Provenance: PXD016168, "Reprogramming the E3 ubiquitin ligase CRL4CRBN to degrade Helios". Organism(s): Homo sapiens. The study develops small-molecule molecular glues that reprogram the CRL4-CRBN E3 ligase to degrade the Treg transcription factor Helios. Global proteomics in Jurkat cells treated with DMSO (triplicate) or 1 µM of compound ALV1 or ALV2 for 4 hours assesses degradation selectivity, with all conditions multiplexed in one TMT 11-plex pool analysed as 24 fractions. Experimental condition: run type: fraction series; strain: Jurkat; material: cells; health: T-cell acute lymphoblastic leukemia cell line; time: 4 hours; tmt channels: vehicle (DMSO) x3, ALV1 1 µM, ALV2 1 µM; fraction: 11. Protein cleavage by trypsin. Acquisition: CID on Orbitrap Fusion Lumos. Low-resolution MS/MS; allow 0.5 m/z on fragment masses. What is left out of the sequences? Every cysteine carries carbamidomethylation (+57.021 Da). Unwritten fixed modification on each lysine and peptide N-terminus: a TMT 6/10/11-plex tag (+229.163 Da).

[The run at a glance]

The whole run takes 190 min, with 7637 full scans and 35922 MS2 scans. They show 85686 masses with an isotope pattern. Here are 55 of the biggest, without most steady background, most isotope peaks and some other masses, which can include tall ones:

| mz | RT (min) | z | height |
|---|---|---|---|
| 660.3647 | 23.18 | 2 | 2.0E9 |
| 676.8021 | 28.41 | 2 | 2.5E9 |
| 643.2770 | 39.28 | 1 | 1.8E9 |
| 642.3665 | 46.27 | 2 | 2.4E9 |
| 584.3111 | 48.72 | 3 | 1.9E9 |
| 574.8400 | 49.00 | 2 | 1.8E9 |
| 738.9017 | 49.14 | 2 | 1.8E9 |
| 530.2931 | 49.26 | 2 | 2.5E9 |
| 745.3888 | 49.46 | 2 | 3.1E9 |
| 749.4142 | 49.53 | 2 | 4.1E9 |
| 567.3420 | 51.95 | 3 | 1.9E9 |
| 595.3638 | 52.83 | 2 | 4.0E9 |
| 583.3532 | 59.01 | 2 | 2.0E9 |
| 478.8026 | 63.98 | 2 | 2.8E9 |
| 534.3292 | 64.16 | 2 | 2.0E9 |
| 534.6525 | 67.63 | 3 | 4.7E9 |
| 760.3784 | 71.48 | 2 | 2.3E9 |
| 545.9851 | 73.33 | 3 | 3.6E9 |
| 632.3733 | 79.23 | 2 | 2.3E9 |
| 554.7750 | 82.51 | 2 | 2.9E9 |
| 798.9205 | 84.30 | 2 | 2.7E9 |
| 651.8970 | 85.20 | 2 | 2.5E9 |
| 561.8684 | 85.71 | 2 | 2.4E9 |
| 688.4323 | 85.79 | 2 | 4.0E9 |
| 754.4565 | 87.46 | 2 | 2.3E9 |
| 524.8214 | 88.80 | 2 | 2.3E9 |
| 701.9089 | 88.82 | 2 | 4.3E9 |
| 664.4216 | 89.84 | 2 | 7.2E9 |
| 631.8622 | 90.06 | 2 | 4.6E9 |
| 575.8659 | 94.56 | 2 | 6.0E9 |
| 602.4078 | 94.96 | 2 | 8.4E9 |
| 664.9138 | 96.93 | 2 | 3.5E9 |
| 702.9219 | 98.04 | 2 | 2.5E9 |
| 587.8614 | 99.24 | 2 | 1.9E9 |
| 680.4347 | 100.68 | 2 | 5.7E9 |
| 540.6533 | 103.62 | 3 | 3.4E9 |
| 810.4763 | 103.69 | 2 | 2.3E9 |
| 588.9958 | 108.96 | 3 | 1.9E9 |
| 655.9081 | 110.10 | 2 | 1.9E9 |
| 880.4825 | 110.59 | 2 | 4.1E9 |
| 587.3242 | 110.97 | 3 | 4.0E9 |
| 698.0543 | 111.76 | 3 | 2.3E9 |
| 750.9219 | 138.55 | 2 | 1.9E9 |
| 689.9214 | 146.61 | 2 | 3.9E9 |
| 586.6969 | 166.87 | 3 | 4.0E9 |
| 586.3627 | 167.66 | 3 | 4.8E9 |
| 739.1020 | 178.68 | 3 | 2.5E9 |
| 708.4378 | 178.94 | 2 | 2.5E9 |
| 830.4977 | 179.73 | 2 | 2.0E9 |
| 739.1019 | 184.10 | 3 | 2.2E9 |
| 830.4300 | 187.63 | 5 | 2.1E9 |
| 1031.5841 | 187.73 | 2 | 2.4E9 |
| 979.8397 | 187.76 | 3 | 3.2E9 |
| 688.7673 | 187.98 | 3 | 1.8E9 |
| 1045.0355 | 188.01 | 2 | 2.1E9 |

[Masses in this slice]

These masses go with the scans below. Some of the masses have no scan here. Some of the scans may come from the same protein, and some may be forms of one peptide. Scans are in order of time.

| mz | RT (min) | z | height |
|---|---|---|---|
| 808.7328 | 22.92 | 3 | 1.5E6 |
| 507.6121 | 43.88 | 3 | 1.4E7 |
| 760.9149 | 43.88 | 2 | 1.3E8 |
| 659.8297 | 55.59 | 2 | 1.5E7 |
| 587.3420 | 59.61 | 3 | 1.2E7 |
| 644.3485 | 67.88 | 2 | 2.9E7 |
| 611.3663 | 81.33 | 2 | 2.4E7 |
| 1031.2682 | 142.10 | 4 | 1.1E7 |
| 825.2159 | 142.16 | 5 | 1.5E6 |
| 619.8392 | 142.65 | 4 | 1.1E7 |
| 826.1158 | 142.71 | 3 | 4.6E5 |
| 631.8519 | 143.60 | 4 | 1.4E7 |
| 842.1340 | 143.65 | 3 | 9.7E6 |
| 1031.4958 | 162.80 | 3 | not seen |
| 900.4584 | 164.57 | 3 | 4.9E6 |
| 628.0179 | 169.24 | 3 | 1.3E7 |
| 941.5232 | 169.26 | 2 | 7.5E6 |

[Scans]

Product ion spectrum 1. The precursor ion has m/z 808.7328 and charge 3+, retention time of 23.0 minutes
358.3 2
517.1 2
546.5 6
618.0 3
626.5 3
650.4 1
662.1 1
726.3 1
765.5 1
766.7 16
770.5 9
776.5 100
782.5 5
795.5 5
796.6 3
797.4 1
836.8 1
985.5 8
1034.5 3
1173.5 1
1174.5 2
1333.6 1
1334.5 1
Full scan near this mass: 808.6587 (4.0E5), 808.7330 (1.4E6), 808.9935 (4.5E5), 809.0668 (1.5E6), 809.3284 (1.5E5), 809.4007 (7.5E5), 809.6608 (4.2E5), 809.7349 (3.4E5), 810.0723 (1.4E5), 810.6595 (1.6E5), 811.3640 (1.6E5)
Best candidate: QPTVAS(ph)PAESDEENRQK (confidence 85%)
Ions assigned: 776.5 -> prec-H3PO4+++; 766.7 -> y11++; 795.5 -> b6-H3PO4; 1034.5 -> y16++; 796.6 -> b6-H3PO4 isotope; 517.1 -> y6++

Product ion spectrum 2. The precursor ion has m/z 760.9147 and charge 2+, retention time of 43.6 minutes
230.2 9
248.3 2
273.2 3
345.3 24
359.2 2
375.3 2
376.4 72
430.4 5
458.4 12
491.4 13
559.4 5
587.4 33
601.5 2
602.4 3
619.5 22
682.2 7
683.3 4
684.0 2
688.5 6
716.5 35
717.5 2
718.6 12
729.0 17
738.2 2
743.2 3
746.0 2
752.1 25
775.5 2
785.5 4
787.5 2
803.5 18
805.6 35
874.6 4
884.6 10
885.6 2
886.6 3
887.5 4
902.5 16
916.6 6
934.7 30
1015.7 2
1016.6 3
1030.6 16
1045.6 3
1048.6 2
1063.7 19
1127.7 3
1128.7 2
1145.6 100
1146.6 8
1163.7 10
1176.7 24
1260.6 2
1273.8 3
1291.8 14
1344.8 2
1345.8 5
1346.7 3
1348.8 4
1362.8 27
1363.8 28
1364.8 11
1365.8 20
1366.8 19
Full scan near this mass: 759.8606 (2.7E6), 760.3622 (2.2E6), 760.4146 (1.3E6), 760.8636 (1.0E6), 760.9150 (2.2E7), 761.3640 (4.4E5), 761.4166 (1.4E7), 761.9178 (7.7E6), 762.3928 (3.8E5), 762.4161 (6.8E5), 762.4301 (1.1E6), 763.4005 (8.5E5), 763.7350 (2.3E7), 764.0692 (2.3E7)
Best candidate: DLEESVQDK (confidence 99%)
Ions assigned: 1145.6 -> b8; 376.4 -> y1; 805.6 -> y5; 716.5 -> b4; 587.4 -> b3; 934.7 -> y6; 752.1 -> prec-H2O++; 345.3 -> b1; 1176.7 -> y8; 619.5 -> y3; 1063.7 -> y7; 803.5 -> b5; 1030.6 -> b7; 902.5 -> b6; 491.4 -> y2; 458.4 -> b2; 718.6 -> y4; 884.6 -> b6-H2O; 1146.6 -> b8 isotope; 916.6 -> y6-H2O; 688.5 -> a4; 430.4 -> a2; 559.4 -> a3; 785.5 -> b5-H2O; 874.6 -> a6; 1045.6 -> y7-H2O; 1127.7 -> b8-H2O; 602.4 -> y3-NH3; 775.5 -> a5; 359.2 -> y1-NH3; 787.5 -> y5-H2O; 885.6 -> b6-H2O isotope; 601.5 -> y3-H2O; 717.5 -> b4 isotope

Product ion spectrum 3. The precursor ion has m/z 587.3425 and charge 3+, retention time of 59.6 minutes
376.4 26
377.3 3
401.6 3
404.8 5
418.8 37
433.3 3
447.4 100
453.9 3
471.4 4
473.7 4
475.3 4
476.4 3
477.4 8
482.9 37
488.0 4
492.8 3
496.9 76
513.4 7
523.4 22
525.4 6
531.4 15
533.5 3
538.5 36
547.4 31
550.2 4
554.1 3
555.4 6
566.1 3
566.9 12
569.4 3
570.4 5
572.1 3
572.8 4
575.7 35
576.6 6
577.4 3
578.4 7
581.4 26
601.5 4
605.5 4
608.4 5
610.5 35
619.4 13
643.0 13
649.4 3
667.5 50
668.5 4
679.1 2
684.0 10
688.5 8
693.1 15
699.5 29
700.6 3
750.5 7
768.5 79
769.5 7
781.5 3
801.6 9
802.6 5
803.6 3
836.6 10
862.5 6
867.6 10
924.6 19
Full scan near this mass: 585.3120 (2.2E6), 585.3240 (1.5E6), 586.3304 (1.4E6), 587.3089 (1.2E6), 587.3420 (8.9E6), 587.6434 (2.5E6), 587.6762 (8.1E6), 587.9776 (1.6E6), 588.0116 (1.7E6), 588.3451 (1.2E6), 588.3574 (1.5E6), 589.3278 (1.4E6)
Best candidate: IQVEHGVTGSFK (confidence 99%)
Ions assigned: 447.4 -> b6++; 768.5 -> y5; 496.9 -> b7++; 667.5 -> y4; 418.8 -> b5++; 538.5 -> b8-H2O++; 575.7 -> b9++; 610.5 -> y3; 547.4 -> b8++; 699.5 -> b4; 376.4 -> y1; 581.4 -> prec-H2O+++; 523.4 -> y2; 924.6 -> y7; 693.1 -> b11++; 531.4 -> y8++; 619.4 -> b10++; 566.9 -> b9-H2O++; 684.0 -> b11-H2O++; 836.6 -> b5; 867.6 -> y6; 769.5 -> y5 isotope; 750.5 -> y5-H2O; 570.4 -> b3; 668.5 -> y4 isotope; 471.4 -> b2; 700.6 -> b4 isotope; 377.3 -> y1 isotope; 649.4 -> y4-H2O

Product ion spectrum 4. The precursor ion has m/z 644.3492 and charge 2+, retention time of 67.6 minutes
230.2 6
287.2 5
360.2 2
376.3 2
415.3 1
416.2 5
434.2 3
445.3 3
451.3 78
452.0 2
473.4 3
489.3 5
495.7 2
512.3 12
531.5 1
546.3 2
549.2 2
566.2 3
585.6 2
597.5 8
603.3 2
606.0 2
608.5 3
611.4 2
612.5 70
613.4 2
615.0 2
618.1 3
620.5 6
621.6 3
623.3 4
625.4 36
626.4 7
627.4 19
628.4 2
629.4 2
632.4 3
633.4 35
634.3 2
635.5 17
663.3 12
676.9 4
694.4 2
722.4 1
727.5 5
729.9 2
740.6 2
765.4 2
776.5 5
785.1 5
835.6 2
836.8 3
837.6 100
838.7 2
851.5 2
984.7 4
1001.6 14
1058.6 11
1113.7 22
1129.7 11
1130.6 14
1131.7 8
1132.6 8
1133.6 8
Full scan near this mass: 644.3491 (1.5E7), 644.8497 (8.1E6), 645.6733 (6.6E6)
Best candidate: GPQLPDFER (confidence 99%)
Ions assigned: 837.6 -> b6; 451.3 -> y3; 625.4 -> b4; 1113.7 -> b8; 635.5 -> prec-H2O++; 1001.6 -> y8; 512.3 -> b3; 663.3 -> y5; 597.5 -> a4; 626.4 -> b4 isotope; 776.5 -> y6; 984.7 -> b7; 608.5 -> b4-NH3; 434.2 -> y3-NH3; 549.2 -> y4-NH3; 838.7 -> b6 isotope

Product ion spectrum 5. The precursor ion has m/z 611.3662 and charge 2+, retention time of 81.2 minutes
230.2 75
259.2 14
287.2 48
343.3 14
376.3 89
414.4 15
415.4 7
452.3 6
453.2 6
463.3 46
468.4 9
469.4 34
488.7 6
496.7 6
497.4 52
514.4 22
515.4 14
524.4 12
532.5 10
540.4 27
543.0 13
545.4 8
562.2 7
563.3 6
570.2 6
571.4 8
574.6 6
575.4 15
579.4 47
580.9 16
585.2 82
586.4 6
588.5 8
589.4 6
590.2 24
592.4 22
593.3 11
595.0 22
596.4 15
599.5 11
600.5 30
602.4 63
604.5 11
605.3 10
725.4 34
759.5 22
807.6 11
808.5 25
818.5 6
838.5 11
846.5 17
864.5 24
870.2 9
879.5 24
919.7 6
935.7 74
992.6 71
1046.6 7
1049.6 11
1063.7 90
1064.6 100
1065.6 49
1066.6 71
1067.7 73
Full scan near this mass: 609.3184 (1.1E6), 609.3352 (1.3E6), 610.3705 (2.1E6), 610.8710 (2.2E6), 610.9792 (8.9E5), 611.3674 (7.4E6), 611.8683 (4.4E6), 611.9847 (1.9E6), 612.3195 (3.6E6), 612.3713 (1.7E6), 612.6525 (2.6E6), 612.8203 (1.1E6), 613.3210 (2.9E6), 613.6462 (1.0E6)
Best candidate: GPLDFSK (confidence 95%)
Ions assigned: 376.3 -> y1; 935.7 -> y6; 602.4 -> prec-H2O++; 497.4 -> b3; 287.2 -> b1; 463.3 -> y2; 469.4 -> a3; 725.4 -> y4; 592.4 -> y3-H2O; 759.5 -> b5; 846.5 -> b6; 259.2 -> a1; 838.5 -> y5; 468.4 -> y6++; 818.5 -> a6

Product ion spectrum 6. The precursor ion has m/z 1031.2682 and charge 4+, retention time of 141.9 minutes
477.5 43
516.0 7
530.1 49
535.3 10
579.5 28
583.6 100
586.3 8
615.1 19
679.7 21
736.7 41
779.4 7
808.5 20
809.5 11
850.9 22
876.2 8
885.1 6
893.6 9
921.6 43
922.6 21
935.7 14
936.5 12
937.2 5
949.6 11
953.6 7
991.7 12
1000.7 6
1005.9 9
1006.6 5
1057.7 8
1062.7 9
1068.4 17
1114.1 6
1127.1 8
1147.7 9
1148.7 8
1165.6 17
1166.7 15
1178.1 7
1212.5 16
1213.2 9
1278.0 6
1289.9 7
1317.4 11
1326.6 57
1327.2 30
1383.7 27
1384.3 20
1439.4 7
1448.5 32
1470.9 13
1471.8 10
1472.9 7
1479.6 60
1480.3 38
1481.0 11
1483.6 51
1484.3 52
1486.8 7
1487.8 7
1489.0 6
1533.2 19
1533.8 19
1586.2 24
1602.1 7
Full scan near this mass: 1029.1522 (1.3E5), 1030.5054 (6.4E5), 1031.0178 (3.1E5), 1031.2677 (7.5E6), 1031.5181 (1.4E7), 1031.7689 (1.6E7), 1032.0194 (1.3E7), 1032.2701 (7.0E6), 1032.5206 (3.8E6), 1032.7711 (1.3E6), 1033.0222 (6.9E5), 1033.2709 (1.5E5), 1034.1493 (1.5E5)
Best candidate: SEGTFGIHVAENPSIQLLEGNPGPPADPDGGPRPQADR (confidence 99%)
Ions assigned: 583.6 -> y11++; 1479.6 -> b27++; 1326.6 -> y26++; 1483.6 -> y29++; 530.1 -> b8++; 477.5 -> y9++; 921.6 -> b7; 736.7 -> b12++; 579.5 -> b9++; 1383.7 -> y27++; 922.6 -> b7 isotope; 679.7 -> b11++; 808.5 -> b6; 1533.2 -> y30++; 615.1 -> b10++; 1165.6 -> y11; 1068.4 -> y10; 1212.5 -> b21++; 1166.7 -> y11 isotope; 991.7 -> y20-H2O++; 809.5 -> b6 isotope; 1005.9 -> b17++; 893.6 -> a7; 1147.7 -> y11-H2O; 1127.1 -> b19++; 586.3 -> y5; 953.6 -> y9; 885.1 -> b15++; 1000.7 -> y20++; 1278.0 -> y25++

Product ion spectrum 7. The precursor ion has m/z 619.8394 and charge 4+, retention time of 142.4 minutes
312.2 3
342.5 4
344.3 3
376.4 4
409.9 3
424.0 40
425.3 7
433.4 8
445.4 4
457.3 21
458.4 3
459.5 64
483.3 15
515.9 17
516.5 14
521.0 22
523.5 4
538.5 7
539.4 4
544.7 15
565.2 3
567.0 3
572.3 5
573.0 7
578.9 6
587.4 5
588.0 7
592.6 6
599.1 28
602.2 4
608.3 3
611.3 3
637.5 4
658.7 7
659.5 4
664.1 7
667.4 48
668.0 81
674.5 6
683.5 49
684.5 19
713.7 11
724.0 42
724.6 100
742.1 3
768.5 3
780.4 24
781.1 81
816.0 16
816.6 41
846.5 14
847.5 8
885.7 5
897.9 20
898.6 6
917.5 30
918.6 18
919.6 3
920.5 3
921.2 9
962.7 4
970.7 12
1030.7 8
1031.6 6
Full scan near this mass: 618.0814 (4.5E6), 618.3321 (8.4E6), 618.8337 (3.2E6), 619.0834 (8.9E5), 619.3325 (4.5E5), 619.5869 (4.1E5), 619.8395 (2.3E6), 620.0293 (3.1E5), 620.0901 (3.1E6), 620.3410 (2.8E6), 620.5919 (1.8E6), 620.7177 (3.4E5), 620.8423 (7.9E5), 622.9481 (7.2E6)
Best candidate: NLPEYALLCQEHAAVLLHR (confidence 99%)
Ions assigned: 683.5 -> b4; 667.4 -> y11++; 724.0 -> y12++; 424.0 -> b5++; 917.5 -> b6; 599.1 -> y15+++; 780.4 -> y13++; 521.0 -> y13+++; 457.3 -> b2; 897.9 -> y15++; 684.5 -> b4 isotope; 918.6 -> b6 isotope; 515.9 -> b7++; 816.0 -> y14++; 544.7 -> y14+++; 483.3 -> y12+++; 846.5 -> b5; 1030.7 -> b7; 847.5 -> b5 isotope; 425.3 -> y3; 538.5 -> y4; 1031.6 -> b7 isotope; 898.6 -> y8-H2O; 587.4 -> y10++; 523.5 -> y9++; 637.5 -> y5; 920.5 -> b14++; 344.3 -> b1; 458.4 -> b2 isotope; 312.2 -> y2

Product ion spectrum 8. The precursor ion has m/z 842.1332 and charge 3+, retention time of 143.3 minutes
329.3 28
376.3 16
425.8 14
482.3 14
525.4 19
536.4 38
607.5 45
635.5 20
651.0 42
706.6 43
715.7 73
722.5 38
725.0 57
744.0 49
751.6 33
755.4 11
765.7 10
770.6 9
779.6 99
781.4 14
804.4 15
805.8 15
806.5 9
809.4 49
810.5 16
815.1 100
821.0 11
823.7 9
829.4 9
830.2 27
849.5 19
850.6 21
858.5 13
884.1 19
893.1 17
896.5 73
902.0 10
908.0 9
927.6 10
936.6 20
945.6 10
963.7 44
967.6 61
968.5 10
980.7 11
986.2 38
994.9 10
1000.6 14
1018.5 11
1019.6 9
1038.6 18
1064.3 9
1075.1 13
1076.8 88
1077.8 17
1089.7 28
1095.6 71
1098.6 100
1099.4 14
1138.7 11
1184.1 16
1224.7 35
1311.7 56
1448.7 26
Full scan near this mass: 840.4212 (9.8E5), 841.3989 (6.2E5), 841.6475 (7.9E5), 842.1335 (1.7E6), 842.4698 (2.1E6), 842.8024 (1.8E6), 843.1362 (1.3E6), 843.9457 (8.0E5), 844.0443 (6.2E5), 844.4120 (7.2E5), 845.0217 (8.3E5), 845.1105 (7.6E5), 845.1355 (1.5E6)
Best candidate: VPVPEVLLHSEGAASSSVCK (confidence 99%)
Ions assigned: 815.1 -> b14++; 1098.6 -> y19++; 779.6 -> b13++; 1076.8 -> b8; 896.5 -> y6; 715.7 -> b11++; 1095.6 -> y9; 967.6 -> y7; 725.0 -> y12++; 1311.7 -> y11; 744.0 -> b12++; 809.4 -> y5; 607.5 -> b9++; 963.7 -> b7; 706.6 -> b11-H2O++; 651.0 -> b10++; 722.5 -> y4; 536.4 -> y2; 986.2 -> b18-H2O++; 1224.7 -> y10; 751.6 -> b5; 1089.7 -> y19-H2O++; 329.3 -> b1; 1448.7 -> y12; 850.6 -> b6; 936.6 -> b17-H2O++; 635.5 -> y3; 525.4 -> b3; 849.5 -> b15-H2O++; 1038.6 -> y8; 893.1 -> b16-H2O++; 1077.8 -> b8 isotope; 376.3 -> y1; 810.5 -> y5 isotope; 781.4 -> y13++; 1000.6 -> y17++; 858.5 -> b15++; 1075.1 -> b19++; 945.6 -> b17++ or b7-H2O; 902.0 -> b16++; 968.5 -> y7 isotope; 770.6 -> b13-H2O++

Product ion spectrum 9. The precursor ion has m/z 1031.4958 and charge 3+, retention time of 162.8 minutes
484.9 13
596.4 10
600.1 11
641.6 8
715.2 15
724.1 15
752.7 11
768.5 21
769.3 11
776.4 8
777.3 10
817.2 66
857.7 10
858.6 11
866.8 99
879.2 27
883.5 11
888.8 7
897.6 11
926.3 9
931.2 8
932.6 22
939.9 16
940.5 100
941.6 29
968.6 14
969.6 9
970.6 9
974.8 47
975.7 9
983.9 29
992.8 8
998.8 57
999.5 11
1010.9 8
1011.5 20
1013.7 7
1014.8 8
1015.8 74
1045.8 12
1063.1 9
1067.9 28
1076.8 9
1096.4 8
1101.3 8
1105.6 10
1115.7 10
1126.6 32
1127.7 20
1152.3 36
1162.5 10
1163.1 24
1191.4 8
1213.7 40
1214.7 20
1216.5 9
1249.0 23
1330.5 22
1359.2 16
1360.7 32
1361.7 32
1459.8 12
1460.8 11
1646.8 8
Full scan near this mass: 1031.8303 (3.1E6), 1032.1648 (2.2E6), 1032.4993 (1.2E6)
Best candidate: GSDGHTLAFTTEGEVFSWGDGDYGK picked at isotope +1 (confidence 99%)
Ions assigned: 940.5 -> y7; 866.8 -> b15++; 817.2 -> b14++; 974.8 -> b17-H2O++; 1213.7 -> y9; 1361.7 -> y10 isotope; 1360.7 -> y10; 1126.6 -> y8; 941.6 -> y7 isotope; 983.9 -> b17++; 879.2 -> y14-H2O++; 1249.0 -> b22++; 1330.5 -> b23++; 768.5 -> y5; 1214.7 -> y9 isotope; 1127.7 -> y8 isotope; 939.9 -> b16++; 724.1 -> b12++; 968.6 -> b8; 484.9 -> b8++; 1459.8 -> y11; 883.5 -> y6; 769.3 -> y5 isotope; 752.7 -> b13++; 897.6 -> b7; 1460.8 -> y11 isotope; 1162.5 -> b20++; 596.4 -> y3; 1115.7 -> b9; 969.6 -> b8 isotope; 1076.8 -> b18++; 1216.5 -> b10; 931.2 -> b16-H2O++; 1191.4 -> b21++

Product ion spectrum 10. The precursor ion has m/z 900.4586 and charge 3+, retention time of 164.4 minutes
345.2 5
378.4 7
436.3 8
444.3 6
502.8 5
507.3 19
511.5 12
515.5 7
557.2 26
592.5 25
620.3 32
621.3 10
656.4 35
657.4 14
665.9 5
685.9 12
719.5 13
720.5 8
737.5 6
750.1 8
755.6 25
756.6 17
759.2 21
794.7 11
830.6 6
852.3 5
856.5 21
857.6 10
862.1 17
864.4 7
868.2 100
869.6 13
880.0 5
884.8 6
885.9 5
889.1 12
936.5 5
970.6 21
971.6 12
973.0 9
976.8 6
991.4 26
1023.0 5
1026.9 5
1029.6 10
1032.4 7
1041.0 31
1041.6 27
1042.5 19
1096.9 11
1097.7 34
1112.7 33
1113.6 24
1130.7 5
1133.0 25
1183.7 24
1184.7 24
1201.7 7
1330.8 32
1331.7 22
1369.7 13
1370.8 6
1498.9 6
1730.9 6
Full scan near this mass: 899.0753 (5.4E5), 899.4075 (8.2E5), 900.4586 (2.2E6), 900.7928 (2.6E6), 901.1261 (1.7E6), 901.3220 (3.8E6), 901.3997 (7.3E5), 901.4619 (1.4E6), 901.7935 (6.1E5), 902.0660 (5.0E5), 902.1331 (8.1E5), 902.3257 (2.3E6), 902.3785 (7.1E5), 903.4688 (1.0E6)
Best candidate: DVLVVNCTAEWAAANHVLATCR (confidence 99%)
Ions assigned: 656.4 -> b4; 1112.7 -> y10; 1330.8 -> b10; 620.3 -> y5; 1041.0 -> b17++; 1041.6 -> y9; 991.4 -> b16++; 1133.0 -> b19++; 592.5 -> y11++; 755.6 -> b5; 1184.7 -> b9-NH3; 1183.7 -> y11 or b9-H2O; 1331.7 -> b10 isotope; 856.5 -> y7; 970.6 -> y8; 759.2 -> b11++; 507.3 -> y4; 1042.5 -> y9 isotope; 657.4 -> b4 isotope; 719.5 -> y6; 1369.7 -> y12; 869.6 -> b6; 971.6 -> y8 isotope; 794.7 -> b12++; 1029.6 -> b7; 621.3 -> y5 isotope; 857.6 -> y7 isotope; 973.0 -> y17++; 436.3 -> y3; 720.5 -> y6 isotope; 515.5 -> b7++; 1201.7 -> b9; 378.4 -> b5++; 1370.8 -> y12 isotope; 737.5 -> b5-H2O; 444.3 -> b2; 1130.7 -> b8; 665.9 -> b10++; 345.2 -> b1

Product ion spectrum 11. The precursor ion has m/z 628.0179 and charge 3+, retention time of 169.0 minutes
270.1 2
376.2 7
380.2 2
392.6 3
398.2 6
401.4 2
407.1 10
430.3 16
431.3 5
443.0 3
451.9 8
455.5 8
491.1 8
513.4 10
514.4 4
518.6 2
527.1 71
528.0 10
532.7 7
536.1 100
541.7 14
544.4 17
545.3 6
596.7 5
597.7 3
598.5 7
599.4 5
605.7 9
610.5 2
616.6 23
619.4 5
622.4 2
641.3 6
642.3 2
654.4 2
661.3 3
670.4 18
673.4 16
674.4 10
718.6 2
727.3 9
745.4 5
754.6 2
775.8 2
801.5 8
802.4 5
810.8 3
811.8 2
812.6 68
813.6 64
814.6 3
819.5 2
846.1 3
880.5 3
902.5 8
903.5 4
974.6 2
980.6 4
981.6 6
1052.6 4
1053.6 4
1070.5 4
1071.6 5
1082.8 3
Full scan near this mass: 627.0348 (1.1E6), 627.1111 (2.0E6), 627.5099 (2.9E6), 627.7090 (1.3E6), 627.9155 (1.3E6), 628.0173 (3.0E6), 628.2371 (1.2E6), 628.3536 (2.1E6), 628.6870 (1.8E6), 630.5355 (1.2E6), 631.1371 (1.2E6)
Best candidate: LLGLWPATQENPSAR (confidence 99%)
Ions assigned: 536.1 -> y10++; 527.1 -> y10-H2O++; 812.6 -> b5; 670.4 -> b10++; 544.4 -> y5; 430.3 -> y4; 673.4 -> y6; 541.7 -> b8++; 513.4 -> b3; 407.1 -> b5++; 727.3 -> b11++; 605.7 -> b9++; 455.5 -> b6++; 902.5 -> y8; 451.9 -> y8++; 801.5 -> y7; 598.5 -> a4; 545.3 -> y5 isotope; 431.3 -> y4 isotope; 802.4 -> y7 isotope; 1052.6 -> y10-H2O; 903.5 -> y8 isotope; 980.6 -> b7; 514.4 -> b3 isotope; 1070.5 -> y10

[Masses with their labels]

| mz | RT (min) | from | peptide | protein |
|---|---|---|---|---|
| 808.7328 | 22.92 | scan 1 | QPTVAS(ph)PAESDEENRQK | SATB1 |
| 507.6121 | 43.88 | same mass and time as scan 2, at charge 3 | DLEESVQDK | SATB1 |
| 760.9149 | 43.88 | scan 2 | DLEESVQDK | SATB1 |
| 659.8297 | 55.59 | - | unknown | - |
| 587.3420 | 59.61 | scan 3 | IQVEHGVTGSFK | PIK3C2B |
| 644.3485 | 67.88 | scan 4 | GPQLPDFER | HERC1 |
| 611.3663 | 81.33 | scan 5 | GPLDFSK | PIK3C2B |
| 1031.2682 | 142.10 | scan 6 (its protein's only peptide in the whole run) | SEGTFGIHVAENPSIQLLEGNPGPPADPDGGPRPQADR | MAVS (rests on one peptide) |
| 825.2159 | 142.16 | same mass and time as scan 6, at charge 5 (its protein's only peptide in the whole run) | SEGTFGIHVAENPSIQLLEGNPGPPADPDGGPRPQADR | MAVS (rests on one peptide) |
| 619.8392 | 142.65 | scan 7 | NLPEYALLCQEHAAVLLHR | INTS1 |
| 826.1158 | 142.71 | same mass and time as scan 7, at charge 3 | NLPEYALLCQEHAAVLLHR | INTS1 |
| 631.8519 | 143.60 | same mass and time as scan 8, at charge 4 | VPVPEVLLHSEGAASSSVCK | INTS1 |
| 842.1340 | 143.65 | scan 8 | VPVPEVLLHSEGAASSSVCK | INTS1 |
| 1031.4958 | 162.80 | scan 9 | GSDGHTLAFTTEGEVFSWGDGDYGK picked at isotope +1 | HERC1 |
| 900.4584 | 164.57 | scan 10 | DVLVVNCTAEWAAANHVLATCR | HERC1 |
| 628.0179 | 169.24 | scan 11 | LLGLWPATQENPSAR | PIK3C2B |
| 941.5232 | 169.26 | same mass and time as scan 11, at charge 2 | LLGLWPATQENPSAR | PIK3C2B |

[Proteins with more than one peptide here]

- Scans 1 and 2: 2 peptides of DNA-binding protein SATB1 (SATB1, Q01826). These scans cover residues 628-644 and 727-735 of its 763 residues.
- Scans 3, 5 and 11: 3 peptides of Phosphatidylinositol 4-phosphate 3-kinase C2 domain-containing subunit beta (PIK3C2B, O00750). These scans cover residues 261-267, 753-767 and 1141-1152 of its 1634 residues.
- Scans 4, 9 and 10: 3 peptides of Probable E3 ubiquitin-protein ligase HERC1 (HERC1, Q15751). These scans cover residues 59-67, 465-489 and 3812-3833 of its 4861 residues.
- Scans 7 and 8: 2 peptides of Integrator complex subunit 1 (INTS1, Q8N201). These scans cover residues 1815-1834 and 2143-2161 of its 2190 residues.